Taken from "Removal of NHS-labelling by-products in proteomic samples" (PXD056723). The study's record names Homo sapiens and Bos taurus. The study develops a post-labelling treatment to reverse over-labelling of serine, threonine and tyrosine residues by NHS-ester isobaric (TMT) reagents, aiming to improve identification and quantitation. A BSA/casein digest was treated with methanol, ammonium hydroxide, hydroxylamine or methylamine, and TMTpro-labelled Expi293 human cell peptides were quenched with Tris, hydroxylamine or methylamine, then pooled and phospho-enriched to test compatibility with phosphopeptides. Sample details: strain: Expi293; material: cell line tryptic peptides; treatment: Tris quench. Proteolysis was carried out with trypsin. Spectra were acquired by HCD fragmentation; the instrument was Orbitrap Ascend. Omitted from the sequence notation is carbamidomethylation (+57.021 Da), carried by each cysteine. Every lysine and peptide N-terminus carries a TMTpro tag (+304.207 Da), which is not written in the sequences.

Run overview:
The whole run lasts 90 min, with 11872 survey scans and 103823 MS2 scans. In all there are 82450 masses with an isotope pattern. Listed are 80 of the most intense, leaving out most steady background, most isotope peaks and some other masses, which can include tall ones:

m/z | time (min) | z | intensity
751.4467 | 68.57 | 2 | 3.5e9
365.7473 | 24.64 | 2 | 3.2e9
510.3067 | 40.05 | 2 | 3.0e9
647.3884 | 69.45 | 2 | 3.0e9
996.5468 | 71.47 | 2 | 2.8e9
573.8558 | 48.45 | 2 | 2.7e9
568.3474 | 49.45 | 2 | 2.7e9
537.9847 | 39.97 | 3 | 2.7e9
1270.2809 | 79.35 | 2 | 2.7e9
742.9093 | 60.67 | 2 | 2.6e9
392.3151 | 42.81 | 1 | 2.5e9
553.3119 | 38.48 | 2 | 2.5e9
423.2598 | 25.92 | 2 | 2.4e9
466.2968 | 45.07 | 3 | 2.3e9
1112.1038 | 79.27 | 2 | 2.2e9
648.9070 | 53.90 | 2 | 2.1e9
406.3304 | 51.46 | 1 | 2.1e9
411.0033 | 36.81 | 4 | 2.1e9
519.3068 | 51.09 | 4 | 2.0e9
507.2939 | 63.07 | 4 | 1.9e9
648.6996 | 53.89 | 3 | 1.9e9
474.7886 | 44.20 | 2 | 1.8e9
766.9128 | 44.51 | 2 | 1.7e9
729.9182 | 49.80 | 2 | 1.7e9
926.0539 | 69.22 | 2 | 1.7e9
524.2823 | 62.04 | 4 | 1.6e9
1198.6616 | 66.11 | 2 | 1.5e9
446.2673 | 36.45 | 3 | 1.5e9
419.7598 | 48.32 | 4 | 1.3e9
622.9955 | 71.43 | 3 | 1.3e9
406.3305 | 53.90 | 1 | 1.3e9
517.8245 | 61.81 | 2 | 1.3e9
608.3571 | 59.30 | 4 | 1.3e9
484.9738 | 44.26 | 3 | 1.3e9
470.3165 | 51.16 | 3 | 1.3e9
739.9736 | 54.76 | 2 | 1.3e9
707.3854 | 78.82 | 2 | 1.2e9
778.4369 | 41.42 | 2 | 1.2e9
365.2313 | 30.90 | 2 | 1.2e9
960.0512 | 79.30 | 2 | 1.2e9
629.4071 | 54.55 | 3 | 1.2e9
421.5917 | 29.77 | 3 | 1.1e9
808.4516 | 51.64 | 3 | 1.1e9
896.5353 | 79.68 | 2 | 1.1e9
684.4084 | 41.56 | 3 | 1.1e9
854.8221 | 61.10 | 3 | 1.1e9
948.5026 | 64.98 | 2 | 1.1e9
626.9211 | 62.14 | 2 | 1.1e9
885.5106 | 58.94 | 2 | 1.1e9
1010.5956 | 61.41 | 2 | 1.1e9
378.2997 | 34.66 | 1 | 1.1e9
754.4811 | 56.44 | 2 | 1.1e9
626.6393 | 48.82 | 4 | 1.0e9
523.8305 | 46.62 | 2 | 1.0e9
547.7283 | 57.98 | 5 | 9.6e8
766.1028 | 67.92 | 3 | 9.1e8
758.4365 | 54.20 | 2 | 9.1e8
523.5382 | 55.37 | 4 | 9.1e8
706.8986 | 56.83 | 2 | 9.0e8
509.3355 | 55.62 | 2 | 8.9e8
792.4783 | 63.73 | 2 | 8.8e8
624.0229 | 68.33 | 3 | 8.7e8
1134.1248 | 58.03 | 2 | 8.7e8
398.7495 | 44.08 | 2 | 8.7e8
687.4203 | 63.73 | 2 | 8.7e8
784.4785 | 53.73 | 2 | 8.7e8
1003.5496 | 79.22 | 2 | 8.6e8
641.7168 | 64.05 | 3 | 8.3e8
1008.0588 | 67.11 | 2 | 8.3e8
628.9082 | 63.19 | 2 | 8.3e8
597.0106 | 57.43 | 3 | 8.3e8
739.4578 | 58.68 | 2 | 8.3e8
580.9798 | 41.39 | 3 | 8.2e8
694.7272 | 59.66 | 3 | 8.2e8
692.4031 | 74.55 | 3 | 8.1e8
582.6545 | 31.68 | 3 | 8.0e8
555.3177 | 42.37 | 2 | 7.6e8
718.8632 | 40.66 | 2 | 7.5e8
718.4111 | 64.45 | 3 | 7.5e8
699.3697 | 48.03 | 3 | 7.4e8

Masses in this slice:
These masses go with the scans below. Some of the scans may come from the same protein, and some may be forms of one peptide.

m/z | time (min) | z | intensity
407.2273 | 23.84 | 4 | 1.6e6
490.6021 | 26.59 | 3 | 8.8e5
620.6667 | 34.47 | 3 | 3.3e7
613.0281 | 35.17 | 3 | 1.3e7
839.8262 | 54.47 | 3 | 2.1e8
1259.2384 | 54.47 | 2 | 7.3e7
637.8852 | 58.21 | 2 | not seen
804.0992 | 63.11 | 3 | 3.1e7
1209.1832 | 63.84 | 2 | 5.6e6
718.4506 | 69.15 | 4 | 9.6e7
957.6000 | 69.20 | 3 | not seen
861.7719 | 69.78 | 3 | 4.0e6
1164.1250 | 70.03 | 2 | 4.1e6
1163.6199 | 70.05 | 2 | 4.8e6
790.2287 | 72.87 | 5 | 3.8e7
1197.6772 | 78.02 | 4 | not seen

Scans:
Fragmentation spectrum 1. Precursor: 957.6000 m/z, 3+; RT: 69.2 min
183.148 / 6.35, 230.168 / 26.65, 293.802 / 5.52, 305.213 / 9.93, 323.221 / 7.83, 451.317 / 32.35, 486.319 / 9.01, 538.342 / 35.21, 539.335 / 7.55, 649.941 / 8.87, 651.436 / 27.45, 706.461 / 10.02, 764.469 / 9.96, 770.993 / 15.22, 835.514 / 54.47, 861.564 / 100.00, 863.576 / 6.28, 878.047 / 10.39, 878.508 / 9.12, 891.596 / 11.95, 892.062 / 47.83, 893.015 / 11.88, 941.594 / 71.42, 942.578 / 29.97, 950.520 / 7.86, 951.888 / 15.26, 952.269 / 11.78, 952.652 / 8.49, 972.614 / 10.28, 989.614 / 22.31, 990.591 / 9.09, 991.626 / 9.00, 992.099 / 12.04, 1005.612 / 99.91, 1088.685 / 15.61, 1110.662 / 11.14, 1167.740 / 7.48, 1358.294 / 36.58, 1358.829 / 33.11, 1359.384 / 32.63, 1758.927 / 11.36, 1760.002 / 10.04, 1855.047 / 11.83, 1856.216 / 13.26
Potential peptides: {"KKELEEIVQPIISK": "99%"}
Peak labels: cleaved tag = 305.213 | y1 = 451.317 | y6-H2O^2 = 486.319 | y2 = 538.342 | b3^2 = 649.941 | y3 = 651.436 | b4^2 = 706.461 | b5^2 = 770.993 | b6^2 = 835.514 | y5 = 861.564 | b7^2 = 892.062 | b8^2 = 941.594 | y6-NH3 = 972.614 | y6 = 989.614 | b9^2 = 1005.612 | y7 = 1088.685

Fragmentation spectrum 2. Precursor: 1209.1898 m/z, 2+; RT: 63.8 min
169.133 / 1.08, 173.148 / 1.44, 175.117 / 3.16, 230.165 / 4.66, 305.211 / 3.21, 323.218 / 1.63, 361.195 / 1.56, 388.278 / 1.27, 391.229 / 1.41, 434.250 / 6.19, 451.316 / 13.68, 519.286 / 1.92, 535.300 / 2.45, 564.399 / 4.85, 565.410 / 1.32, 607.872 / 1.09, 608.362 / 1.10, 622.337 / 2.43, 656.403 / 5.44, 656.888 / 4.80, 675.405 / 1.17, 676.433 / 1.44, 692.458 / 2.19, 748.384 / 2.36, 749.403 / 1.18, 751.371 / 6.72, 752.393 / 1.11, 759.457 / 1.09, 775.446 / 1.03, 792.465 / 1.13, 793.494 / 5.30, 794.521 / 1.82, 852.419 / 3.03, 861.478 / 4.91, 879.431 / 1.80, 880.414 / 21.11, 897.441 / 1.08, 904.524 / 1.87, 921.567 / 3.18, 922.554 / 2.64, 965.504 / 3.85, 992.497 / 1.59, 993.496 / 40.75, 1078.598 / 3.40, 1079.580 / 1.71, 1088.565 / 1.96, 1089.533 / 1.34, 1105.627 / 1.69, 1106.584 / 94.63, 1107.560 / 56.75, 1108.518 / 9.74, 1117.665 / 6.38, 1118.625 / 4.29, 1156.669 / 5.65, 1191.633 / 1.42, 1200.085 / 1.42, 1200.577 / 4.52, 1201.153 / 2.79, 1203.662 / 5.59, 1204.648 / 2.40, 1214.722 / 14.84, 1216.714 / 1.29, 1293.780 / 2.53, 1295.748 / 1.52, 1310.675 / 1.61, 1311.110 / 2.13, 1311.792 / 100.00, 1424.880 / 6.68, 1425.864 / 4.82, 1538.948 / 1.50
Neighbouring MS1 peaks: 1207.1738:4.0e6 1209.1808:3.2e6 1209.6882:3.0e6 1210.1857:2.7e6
Potential peptides: {"ETSEELLPPPVQTQIK": "99%"}
Peak labels: cleaved tag = 305.211 | internal PPPV = 391.229 | b1 = 434.250 | y1 = 451.316 | internal PPPVQ = 519.286 | b2 = 535.300 | y2 = 564.399 | y8^2 = 607.872 | b3 = 622.337 | y9^2 = 656.403 | y3 = 692.458 | b4 = 751.371 | y4 = 793.494 | a5 = 852.419 | b5 = 880.414 | y5-NH3 = 904.524 | y5 = 921.567 | a6 = 965.504 | b6 = 993.496 | b7-H2O = 1088.565 | b7 = 1106.584 | y7 = 1117.665 | y8 = 1214.722 | y9-H2O = 1293.780 | y9 = 1311.792 | y10 = 1424.880

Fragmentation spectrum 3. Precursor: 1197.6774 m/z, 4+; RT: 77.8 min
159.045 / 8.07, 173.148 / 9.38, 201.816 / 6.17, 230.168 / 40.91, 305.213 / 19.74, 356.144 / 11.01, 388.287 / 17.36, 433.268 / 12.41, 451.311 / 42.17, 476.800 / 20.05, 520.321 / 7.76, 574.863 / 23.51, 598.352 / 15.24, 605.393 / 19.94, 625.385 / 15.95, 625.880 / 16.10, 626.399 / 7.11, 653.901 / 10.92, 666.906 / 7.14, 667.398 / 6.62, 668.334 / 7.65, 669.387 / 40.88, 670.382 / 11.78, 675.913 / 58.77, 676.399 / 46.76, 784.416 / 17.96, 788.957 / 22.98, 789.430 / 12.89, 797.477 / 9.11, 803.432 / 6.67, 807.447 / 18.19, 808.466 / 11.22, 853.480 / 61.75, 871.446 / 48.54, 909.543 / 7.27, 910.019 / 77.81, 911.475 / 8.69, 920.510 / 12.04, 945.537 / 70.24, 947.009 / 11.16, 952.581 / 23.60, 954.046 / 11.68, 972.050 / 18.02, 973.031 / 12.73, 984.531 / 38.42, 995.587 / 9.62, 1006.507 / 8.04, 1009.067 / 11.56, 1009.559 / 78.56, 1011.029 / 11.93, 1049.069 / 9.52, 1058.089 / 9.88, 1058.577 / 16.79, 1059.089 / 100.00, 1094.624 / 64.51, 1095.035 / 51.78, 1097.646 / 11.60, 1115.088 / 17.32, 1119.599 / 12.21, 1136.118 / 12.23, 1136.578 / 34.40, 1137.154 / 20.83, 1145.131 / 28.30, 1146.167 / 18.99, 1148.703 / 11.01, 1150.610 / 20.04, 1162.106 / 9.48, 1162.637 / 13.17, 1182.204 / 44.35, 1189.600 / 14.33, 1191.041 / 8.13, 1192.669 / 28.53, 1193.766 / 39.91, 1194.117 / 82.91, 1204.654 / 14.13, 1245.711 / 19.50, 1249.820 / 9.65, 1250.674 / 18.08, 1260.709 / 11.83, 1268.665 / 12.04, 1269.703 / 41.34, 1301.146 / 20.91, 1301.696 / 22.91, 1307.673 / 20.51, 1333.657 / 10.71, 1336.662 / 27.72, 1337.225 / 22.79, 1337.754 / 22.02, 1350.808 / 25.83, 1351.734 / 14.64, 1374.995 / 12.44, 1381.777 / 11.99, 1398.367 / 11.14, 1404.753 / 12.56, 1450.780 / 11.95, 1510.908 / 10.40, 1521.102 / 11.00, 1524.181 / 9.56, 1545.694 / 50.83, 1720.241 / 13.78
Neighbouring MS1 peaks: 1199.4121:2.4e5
Potential peptides: none found

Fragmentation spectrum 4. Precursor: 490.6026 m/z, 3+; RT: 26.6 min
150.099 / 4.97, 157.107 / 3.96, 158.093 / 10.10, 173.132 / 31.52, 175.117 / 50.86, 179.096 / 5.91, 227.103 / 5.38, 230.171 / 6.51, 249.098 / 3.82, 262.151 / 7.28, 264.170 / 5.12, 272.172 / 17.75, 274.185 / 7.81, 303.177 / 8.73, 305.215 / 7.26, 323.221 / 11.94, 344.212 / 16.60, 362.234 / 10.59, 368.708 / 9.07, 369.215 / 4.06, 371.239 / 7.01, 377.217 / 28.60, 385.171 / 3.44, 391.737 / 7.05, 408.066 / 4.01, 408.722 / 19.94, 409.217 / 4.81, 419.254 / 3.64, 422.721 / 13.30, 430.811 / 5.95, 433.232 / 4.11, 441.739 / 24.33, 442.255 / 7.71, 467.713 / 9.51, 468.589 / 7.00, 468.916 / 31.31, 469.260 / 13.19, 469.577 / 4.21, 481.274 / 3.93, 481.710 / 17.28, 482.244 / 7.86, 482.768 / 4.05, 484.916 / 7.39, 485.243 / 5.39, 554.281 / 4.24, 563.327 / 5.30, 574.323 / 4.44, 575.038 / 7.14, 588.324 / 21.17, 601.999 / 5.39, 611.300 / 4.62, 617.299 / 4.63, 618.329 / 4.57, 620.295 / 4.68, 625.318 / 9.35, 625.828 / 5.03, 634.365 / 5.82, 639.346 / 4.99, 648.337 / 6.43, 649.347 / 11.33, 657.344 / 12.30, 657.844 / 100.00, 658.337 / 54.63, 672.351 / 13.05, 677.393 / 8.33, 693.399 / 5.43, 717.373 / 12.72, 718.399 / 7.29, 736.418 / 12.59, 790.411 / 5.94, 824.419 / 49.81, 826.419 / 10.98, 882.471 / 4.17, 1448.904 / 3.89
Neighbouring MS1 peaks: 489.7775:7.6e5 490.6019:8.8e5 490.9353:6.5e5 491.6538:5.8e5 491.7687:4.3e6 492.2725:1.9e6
Potential peptides: {"GPEEPERPVR": "99%"}
Peak labels: y1-H2O = 157.107 | y1-NH3 = 158.093 | y1 = 175.117 | y4^2 = 264.170 | y2 = 274.185 | b1 = 362.234 | y6-NH3^2 = 368.708 | y3 = 371.239 | y6^2 = 377.217 | y7-NH3^2 = 433.232 | y7^2 = 441.739 | prec-NH3^3 = 484.916 | b3 = 588.324 | y5-NH3 = 639.346 | b9^2 = 648.337 | b4 = 717.373 | y6-NH3 = 736.418 | y7 = 882.471

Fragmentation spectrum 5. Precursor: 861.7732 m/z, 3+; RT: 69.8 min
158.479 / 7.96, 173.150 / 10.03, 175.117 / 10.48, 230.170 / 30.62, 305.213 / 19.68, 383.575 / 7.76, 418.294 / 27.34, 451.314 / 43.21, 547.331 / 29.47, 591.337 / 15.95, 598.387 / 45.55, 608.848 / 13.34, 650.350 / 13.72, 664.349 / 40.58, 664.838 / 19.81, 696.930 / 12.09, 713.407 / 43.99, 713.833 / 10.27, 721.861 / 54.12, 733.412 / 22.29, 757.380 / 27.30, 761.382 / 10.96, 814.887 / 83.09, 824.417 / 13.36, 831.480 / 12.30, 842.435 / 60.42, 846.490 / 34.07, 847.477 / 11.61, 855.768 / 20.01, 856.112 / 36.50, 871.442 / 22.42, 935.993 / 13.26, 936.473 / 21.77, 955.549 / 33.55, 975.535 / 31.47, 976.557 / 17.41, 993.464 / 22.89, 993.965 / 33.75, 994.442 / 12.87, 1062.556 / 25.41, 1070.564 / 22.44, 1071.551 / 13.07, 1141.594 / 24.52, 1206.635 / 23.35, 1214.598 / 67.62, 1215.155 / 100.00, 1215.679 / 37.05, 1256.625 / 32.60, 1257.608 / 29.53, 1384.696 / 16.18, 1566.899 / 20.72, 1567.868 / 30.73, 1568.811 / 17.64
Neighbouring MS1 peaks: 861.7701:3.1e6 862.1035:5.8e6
Potential peptides: {"IEWLESHQDADIEDFK": "99%"}
Peak labels: cleaved tag = 305.213 | b1 = 418.294 | y1 = 451.314 | b2 = 547.331 | y2 = 598.387 | b8^2 = 664.349 | y3 = 713.407 | b9^2 = 721.861 | b3 = 733.412 | b10^2 = 757.380 | y10^2 = 761.382 | b11^2 = 814.887 | y4 = 842.435 | b4 = 846.490 | prec-H2O^3 = 855.768 | prec-NH3^3 = 856.112 | b12^2 = 871.442 | y5 = 955.549 | b5 = 975.535 | b14^2 = 993.464 | b14^2 isotope = 993.965 | b6 = 1062.556 | y6 = 1070.564 | y7 = 1141.594 | y8 = 1256.625 | y9 = 1384.696

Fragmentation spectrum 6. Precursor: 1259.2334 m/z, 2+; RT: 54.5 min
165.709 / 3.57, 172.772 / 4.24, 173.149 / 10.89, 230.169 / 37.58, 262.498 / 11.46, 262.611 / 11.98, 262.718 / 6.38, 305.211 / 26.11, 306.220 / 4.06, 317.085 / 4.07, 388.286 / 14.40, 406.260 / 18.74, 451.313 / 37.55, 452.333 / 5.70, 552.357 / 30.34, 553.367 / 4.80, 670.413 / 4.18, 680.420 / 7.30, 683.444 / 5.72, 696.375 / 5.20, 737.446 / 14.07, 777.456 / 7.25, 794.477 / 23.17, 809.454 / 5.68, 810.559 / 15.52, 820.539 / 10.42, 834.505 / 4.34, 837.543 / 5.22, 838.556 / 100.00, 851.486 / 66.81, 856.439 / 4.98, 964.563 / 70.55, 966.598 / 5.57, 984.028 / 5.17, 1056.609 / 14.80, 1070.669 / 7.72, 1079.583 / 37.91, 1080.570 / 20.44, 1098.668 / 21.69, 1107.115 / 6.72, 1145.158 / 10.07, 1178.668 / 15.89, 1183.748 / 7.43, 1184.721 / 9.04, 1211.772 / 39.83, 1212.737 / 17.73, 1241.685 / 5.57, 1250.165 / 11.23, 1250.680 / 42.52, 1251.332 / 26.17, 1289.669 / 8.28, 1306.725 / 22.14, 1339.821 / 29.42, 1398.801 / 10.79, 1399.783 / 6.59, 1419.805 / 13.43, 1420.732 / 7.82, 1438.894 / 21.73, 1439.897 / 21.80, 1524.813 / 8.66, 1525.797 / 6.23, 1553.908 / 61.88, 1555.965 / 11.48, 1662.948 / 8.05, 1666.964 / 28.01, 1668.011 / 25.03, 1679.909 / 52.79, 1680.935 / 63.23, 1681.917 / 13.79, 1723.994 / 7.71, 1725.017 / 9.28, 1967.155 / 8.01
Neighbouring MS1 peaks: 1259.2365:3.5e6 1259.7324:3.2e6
Potential peptides: {"TKPYIQVDIGGGQTK": "99%"}
Peak labels: cleaved tag = 305.211 | b1 = 406.260 | y1 = 451.313 | y2 = 552.357 | y3 = 680.420 | y4 = 737.446 | b8^2 = 777.456 | y5 = 794.477 | a2 = 810.559 | b2-H2O = 820.539 | b2 = 838.556 | y6 = 851.486 | y7 = 964.563 | y14^2 = 1056.609 | y8 = 1079.583 | b4 = 1098.668 | y9 = 1178.668 | b5 = 1211.772 | y10-NH3 = 1289.669 | y10 = 1306.725 | b6 = 1339.821 | y11 = 1419.805 | b7 = 1438.894 | b7 isotope = 1439.897 | b8 = 1553.908 | b9 = 1666.964 | y13 = 1679.909 | b10 = 1723.994

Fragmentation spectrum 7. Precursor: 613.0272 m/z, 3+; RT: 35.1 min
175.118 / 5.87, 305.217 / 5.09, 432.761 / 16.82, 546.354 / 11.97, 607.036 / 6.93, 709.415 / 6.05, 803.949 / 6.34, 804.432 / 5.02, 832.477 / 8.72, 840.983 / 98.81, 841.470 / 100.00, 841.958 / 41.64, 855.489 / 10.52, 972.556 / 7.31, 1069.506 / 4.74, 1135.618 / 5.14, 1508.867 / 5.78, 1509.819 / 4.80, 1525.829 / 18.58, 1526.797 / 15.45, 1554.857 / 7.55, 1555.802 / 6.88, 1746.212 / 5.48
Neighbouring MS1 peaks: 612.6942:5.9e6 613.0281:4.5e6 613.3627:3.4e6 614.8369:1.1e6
Potential peptides: unassigned

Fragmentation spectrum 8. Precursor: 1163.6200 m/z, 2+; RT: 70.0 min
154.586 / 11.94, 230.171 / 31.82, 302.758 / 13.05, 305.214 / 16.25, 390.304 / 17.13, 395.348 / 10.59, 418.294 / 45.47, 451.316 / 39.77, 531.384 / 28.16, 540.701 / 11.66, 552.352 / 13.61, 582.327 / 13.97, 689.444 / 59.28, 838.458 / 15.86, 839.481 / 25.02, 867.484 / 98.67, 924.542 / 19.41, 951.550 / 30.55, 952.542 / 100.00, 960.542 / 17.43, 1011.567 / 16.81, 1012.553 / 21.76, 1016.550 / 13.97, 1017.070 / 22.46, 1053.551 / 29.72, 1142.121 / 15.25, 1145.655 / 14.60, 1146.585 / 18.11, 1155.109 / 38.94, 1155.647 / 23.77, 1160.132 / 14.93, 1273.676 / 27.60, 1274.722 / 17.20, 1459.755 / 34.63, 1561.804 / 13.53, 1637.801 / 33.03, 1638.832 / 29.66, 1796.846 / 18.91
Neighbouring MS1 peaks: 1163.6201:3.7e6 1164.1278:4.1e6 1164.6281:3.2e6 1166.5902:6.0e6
Potential peptides: {"LLGTPTEEQWPAM[Oxidation]TK": "80%", "LLGTPTEEQWPSMTK": "10%"}
The fragments do not clearly separate these candidates.
Peak labels (best match): cleaved tag = 305.214 | a1 = 390.304 | b1 = 418.294 | y1 = 451.316 | b4 = 689.444 | y5 = 867.484 | y6 = 1053.551 | prec-NH3^2 = 1155.109 | b9 = 1273.676 | b10 = 1459.755 | y11 = 1637.801

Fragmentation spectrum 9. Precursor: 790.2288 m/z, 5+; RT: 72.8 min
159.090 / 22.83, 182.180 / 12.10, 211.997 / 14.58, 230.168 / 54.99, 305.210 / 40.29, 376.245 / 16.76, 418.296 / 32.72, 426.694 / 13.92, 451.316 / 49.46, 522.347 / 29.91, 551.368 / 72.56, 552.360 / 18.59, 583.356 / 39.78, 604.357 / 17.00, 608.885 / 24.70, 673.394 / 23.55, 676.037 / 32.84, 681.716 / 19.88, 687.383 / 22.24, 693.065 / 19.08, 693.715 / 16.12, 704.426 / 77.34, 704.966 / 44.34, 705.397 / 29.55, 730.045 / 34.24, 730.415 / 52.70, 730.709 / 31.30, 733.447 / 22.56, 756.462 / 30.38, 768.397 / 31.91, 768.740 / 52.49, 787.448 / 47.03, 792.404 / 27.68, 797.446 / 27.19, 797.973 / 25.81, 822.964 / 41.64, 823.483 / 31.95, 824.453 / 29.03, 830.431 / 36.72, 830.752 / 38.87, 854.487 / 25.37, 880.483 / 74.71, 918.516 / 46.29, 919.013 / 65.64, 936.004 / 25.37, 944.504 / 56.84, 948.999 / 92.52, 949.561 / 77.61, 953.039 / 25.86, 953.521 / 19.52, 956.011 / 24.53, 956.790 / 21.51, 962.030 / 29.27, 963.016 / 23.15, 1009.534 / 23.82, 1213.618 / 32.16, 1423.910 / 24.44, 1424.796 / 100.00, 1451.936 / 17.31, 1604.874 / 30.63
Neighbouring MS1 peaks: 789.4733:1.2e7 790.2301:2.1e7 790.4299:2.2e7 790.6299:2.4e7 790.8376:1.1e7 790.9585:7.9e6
Potential peptides: {"AVEEKIEWLESHQDADIEDFKAK": "99%"}
Peak labels: imm. W = 159.090 | cleaved tag = 305.210 | b1 = 376.245 | y1 = 451.316 | y2 = 522.347 | y4^2 = 551.368 | b5^2 = 583.356 | b3 = 604.357 | y5^2 = 608.885 | y6^2 = 673.394 | b12^3 = 687.383 | b7^2 = 704.426 | b14^3 = 768.397 | y8^2 = 787.448 | b8^2 = 797.446 | y9^2 = 822.964 | b16^3 = 830.431 | y10^2 = 880.483 | b10^2 = 918.516 | b10^2 isotope = 919.013 | y11-NH3^2 = 936.004 | y11^2 = 944.504 | b11-H2O^2 = 953.039 | b11-NH3^2 = 953.521 | b11^2 = 962.030

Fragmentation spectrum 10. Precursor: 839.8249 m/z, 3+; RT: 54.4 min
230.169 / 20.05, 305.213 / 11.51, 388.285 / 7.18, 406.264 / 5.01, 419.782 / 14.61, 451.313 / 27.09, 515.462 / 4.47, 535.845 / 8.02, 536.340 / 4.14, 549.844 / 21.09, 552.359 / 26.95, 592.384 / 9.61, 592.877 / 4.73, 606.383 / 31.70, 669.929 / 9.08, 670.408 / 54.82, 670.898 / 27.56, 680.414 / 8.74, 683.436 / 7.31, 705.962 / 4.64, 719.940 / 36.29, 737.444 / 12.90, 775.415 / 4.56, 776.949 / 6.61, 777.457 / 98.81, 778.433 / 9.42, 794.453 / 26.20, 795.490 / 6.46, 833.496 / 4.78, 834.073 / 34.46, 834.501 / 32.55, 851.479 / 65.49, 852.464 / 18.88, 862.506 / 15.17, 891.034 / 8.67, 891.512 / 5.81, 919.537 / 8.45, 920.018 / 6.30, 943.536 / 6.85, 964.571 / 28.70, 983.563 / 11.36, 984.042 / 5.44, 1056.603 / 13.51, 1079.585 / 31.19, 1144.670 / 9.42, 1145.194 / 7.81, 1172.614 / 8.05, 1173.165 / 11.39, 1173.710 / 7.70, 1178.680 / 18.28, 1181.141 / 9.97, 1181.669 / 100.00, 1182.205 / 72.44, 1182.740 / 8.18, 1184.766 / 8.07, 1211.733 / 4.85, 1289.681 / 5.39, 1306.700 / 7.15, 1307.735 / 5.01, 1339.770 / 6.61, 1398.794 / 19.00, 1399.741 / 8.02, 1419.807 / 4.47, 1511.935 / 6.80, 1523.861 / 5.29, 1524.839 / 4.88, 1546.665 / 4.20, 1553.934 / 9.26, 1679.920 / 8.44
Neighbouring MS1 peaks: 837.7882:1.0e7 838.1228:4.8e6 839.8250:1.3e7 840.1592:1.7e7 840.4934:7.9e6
Same neutral mass as scan 6, in a different charge state and at about the same time. Shared peaks include that scan's y6, y7, y8, y9, y10, y11, y13 and y14^2.
Potential peptides: {"TKPYIQVDIGGGQTK": "99%"}
Peak labels: cleaved tag = 305.213 | b1 = 406.264 | b2^2 = 419.782 | y1 = 451.313 | b4^2 = 549.844 | y2 = 552.359 | b5^2 = 606.383 | b6^2 = 670.408 | y3 = 680.414 | b7^2 = 719.940 | y4 = 737.444 | b8^2 = 777.457 | y5 = 794.453 | y6-H2O = 833.496 | y6 = 851.479 | b10^2 = 862.506 | b11^2 = 891.034 | b12^2 = 919.537 | y7 = 964.571 | b13^2 = 983.563 | y14^2 = 1056.603 | y8 = 1079.585 | y9 = 1178.680 | y10-NH3 = 1289.681 | y10 = 1306.700 | y11 = 1419.807 | b8 = 1553.934 | y13 = 1679.920

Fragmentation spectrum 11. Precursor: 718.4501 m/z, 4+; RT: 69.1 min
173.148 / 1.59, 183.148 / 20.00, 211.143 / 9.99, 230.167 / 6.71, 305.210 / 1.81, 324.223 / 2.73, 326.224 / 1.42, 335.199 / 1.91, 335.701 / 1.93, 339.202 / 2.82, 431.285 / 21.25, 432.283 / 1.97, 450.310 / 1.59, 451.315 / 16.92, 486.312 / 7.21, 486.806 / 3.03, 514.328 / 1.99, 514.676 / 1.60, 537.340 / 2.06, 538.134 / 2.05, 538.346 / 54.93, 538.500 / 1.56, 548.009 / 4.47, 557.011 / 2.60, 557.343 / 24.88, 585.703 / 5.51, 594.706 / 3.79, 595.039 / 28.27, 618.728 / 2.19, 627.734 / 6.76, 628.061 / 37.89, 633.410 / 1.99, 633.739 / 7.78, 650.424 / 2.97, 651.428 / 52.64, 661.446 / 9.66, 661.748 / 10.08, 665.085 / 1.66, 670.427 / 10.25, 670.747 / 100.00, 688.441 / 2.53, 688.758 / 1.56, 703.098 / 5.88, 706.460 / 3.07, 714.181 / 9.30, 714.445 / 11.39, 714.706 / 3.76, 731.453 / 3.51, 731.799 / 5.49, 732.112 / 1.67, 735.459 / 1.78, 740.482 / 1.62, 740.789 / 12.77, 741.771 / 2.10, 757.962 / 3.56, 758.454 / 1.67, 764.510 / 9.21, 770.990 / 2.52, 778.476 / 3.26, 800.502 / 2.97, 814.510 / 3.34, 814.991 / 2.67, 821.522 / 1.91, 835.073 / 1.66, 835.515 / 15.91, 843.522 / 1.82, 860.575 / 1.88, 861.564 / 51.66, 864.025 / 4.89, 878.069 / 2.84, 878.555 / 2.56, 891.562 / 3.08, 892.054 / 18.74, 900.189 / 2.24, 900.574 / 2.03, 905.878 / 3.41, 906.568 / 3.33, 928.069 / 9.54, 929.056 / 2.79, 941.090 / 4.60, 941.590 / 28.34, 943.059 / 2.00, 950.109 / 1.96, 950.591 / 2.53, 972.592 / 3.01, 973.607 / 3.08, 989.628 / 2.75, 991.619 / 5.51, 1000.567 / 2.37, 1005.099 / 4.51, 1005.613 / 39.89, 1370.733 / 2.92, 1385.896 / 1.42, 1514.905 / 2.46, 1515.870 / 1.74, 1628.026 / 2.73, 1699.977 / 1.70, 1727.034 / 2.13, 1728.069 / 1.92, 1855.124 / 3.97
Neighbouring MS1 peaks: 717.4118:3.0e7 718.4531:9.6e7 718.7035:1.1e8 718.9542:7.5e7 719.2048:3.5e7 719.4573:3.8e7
Same neutral mass as scan 1, in a different charge state and at about the same time. Recurring here: scan 1's b7^2, b8^2, b9^2, y1, y2, y3, y5 and y6.
Potential peptides: {"KKELEEIVQPIISK": "99%"}
Peak labels: internal PI-CO = 183.148 | internal PI = 211.143 | cleaved tag = 305.210 | internal PII = 324.223 | y3^2 = 326.224 | internal QPI = 339.202 | y5^2 = 431.285 | y1 = 451.315 | y6-H2O^2 = 486.312 | y6-NH3^2 = 486.806 | b5^3 = 514.328 | y2 = 538.346 | b6^3 = 557.343 | b7^3 = 595.039 | b8^3 = 628.061 | y3-H2O = 633.410 | y3 = 651.428 | b9^3 = 670.747 | b10^3 = 703.098 | b4^2 = 706.460 | b11^3 = 740.789 | y4 = 764.510 | b5^2 = 770.990 | b12^3 = 778.476 | b6^2 = 835.515 | y5 = 861.564 | b7^2 = 892.054 | b8^2 = 941.590 | y6-NH3 = 972.592 | y6 = 989.628 | b9^2 = 1005.613

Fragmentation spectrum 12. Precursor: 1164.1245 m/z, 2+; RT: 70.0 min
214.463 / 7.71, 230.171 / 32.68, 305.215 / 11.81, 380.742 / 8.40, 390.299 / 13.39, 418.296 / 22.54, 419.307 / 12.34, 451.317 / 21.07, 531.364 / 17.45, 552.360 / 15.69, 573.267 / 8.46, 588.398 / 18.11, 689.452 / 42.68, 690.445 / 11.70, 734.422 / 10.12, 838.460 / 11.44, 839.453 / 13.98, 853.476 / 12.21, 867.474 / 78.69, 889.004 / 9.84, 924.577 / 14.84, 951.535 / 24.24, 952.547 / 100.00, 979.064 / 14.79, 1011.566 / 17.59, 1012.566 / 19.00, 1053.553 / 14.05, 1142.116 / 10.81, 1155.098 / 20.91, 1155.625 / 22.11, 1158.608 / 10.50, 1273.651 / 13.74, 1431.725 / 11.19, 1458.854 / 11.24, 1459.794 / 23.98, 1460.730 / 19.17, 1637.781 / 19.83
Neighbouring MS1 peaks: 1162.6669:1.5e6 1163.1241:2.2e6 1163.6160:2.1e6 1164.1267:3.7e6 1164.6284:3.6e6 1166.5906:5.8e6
Potential peptides: {"LLGTPTEEQWPSMTK with an M+1 precursor": "70%", "LLGTPTEEQWPAM[Oxidation]TK with an M+1 precursor": "25%"}
The fragments do not clearly separate these candidates.
Peak labels (best match): cleaved tag = 305.215 | a1 = 390.299 | b1 = 418.296 | y1 = 451.317 | y2 = 552.360 | b3 = 588.398 | b4 = 689.452 | y5 = 867.474 | y6 = 1053.553 | prec-NH3^2 = 1155.098 | b10 = 1459.794 | y11 = 1637.781

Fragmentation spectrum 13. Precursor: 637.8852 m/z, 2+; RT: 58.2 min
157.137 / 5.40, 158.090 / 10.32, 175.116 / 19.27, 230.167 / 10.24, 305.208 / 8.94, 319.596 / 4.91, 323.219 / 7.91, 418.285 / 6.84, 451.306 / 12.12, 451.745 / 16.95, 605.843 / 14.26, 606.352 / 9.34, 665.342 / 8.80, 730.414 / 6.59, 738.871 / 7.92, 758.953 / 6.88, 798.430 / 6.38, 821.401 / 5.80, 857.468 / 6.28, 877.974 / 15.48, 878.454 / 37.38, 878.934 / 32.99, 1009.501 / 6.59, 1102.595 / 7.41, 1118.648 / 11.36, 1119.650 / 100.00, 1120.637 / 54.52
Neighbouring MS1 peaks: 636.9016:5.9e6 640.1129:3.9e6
Potential peptides: unidentified

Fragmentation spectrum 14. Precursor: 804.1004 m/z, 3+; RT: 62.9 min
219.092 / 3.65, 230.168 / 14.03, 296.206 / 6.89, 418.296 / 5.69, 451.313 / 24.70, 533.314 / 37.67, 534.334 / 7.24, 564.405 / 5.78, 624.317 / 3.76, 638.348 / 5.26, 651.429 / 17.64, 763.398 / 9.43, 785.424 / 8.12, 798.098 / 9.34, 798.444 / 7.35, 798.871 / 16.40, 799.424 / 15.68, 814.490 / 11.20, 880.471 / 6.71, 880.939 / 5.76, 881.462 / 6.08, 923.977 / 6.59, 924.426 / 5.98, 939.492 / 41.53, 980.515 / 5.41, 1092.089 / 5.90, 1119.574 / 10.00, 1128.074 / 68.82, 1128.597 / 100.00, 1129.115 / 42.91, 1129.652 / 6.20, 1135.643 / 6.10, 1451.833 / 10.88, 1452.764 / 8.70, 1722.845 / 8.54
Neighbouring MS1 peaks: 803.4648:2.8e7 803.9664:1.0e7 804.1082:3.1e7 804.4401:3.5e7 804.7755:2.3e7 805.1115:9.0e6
Potential peptides: {"IDTRNELESYAYSLK": "99%"}
Peak labels: b1 = 418.296 | y1 = 451.313 | y2 = 564.405 | y8-NH3^2 = 624.317 | b8^2 = 638.348 | y3 = 651.429 | b10^2 = 763.398 | prec-H2O^3 = 798.098 | prec-NH3^3 = 798.444 | y4 = 814.490 | y12-NH3^2 = 880.471 | b13^2 = 923.977 | y13^2 = 939.492 | b14^2 = 980.515 | y7 = 1135.643

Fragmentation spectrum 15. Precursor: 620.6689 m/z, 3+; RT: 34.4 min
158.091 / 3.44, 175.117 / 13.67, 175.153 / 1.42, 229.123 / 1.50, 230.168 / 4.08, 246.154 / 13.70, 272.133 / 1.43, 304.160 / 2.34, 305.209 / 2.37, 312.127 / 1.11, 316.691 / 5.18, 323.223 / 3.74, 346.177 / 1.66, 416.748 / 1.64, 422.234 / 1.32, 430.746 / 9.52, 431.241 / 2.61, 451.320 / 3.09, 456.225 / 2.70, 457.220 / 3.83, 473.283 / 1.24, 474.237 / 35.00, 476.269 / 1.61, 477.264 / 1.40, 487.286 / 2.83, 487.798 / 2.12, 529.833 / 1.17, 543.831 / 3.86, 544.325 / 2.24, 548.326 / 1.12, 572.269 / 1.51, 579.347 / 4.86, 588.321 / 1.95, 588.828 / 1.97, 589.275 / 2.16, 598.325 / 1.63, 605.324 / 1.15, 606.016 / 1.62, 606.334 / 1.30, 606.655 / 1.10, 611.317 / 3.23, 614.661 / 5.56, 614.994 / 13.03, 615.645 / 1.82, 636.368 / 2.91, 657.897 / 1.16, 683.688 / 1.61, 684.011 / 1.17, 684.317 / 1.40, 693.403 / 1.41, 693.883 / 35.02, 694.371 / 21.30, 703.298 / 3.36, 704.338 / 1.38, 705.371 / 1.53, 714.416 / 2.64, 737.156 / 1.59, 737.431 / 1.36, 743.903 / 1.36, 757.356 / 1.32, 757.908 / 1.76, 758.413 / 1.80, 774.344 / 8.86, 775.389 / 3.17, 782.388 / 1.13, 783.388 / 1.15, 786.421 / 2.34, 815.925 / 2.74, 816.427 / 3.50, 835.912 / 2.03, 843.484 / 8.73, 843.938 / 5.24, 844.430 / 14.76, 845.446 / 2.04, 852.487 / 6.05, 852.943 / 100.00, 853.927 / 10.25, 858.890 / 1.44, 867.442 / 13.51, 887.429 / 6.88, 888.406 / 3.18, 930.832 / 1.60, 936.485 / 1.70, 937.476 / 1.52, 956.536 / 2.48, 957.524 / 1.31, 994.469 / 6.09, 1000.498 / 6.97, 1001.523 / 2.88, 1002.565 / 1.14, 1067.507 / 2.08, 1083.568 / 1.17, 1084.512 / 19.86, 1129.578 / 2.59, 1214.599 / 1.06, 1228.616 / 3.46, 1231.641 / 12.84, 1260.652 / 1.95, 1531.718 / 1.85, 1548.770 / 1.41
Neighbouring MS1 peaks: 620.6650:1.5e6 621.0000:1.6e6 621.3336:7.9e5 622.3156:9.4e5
Potential peptides: {"NGRVEIIANDQGNR": "99%"}
Peak labels: y1-NH3 = 158.091 | y1 = 175.117 | y2-NH3 = 272.133 | cleaved tag = 305.209 | b3^2 = 316.691 | y3 = 346.177 | b5-NH3^2 = 422.234 | b5^2 = 430.746 | y4-H2O = 456.225 | y4 = 474.237 | b2 = 476.269 | b6^2 = 487.286 | b7^2 = 543.831 | b8^2 = 579.347 | prec-H2O^3 = 614.661 | prec-NH3^3 = 614.994 | b9^2 = 636.368 | b10^2 = 693.883 | y6 = 703.298 | b4-NH3 = 714.416 | b11^2 = 757.908 | b11^2 isotope = 758.413 | y7 = 774.344 | b12^2 = 786.421 | y8 = 887.429 | b6-NH3 = 956.536 | y9 = 1000.498 | y11 = 1228.616

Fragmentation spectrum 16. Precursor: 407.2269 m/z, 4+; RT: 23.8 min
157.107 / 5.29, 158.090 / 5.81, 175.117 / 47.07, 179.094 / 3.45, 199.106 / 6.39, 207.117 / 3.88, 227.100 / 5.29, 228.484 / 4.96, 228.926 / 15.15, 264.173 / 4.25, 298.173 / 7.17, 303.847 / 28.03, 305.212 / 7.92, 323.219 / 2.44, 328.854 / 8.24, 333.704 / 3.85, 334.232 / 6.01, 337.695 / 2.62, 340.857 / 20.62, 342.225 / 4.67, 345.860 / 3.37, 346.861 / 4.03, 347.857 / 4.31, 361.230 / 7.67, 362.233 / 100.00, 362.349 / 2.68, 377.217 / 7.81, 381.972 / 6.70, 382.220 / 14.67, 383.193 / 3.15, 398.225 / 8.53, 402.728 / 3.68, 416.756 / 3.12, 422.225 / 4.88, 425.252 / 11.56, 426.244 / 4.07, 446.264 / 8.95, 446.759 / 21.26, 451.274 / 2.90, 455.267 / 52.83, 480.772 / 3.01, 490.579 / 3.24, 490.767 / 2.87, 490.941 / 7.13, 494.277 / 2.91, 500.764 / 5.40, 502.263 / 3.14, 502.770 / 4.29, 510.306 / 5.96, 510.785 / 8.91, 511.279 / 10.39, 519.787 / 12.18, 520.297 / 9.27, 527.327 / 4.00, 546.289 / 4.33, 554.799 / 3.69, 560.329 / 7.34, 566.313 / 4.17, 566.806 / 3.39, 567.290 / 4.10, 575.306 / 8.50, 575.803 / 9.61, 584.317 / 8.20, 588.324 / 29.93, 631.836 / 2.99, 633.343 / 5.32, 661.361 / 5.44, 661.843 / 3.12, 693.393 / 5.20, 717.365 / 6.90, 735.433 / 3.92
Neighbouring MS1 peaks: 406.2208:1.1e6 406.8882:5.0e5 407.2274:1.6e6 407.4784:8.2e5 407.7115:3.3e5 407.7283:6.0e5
Compared with scan 4, the neutral mass is about 156.09 Da heavier. Shared peaks include scan 4's b1, b3, b4 and y1. Moved by the same mass, divided by the ion's charge: scan 4's y4^2 to 342.225 (y5^2 here), y6^2 to 455.267 (y7^2 here), y7^2 to 519.787 (y8^2 here).
Potential peptides: {"GPEEPERPVRR": "99%"}
Peak labels: y1-H2O = 157.107 | y1-NH3 = 158.090 | y1 = 175.117 | internal PE-CO = 199.106 | internal PE = 227.100 | y5^3 = 228.484 | y4^2 = 264.173 | y7^3 = 303.847 | cleaved tag = 305.212 | y5-NH3^2 = 333.704 | y5^2 = 342.225 | y8^3 = 346.861 | b1 = 362.233 | y6-NH3^2 = 398.225 | prec-H2O^4 = 402.728 | y10^3 = 422.225 | y7-H2O^2 = 446.264 | y7-NH3^2 = 446.759 | y7^2 = 455.267 | y4-NH3 = 510.306 | y8-H2O^2 = 510.785 | y8-NH3^2 = 511.279 | y8^2 = 519.787 | a3 = 560.329 | y9-H2O^2 = 575.306 | y9-H2O^2 isotope = 575.803 | b3 = 588.324 | b4 = 717.365

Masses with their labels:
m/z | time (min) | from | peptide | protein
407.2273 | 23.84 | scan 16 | GPEEPERPVRR | TASOR
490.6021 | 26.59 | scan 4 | GPEEPERPVR | TASOR
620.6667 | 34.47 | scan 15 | NGRVEIIANDQGNR | HSPA5
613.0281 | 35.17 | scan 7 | not assigned | -
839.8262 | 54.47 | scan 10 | TKPYIQVDIGGGQTK | HSPA5
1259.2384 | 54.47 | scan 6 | TKPYIQVDIGGGQTK | HSPA5
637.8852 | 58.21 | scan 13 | not assigned | -
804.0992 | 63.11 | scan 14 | IDTRNELESYAYSLK | HSPA5
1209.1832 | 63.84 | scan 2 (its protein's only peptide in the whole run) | ETSEELLPPPVQTQIK | NDUFAF2 (rests on one peptide)
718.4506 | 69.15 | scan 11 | KKELEEIVQPIISK | HSPA5
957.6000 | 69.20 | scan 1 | KKELEEIVQPIISK | HSPA5
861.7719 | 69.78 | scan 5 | IEWLESHQDADIEDFK | HSPA5
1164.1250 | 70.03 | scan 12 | LLGTPTEEQWPSMTK with an M+1 precursor (uncertain) | CDK5, if the peptide is right
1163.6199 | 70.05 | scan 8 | LLGTPTEEQWPAM[Oxidation]TK (uncertain) | -
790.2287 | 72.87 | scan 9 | AVEEKIEWLESHQDADIEDFKAK | HSPA5
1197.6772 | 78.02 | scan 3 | not assigned | -

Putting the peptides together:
- Scans 1, 5, 6, 9, 10, 11, 14 and 15: 6 peptides of Endoplasmic reticulum chaperone BiP (HSPA5, P11021). These scans cover residues 47-60, 124-138, 559-573 and 597-633 of its 654 residues.
- Scans 4 and 16: 2 peptides of Protein TASOR (TASOR, Q9UK61). These scans cover residues 88-98 of its 1670 residues.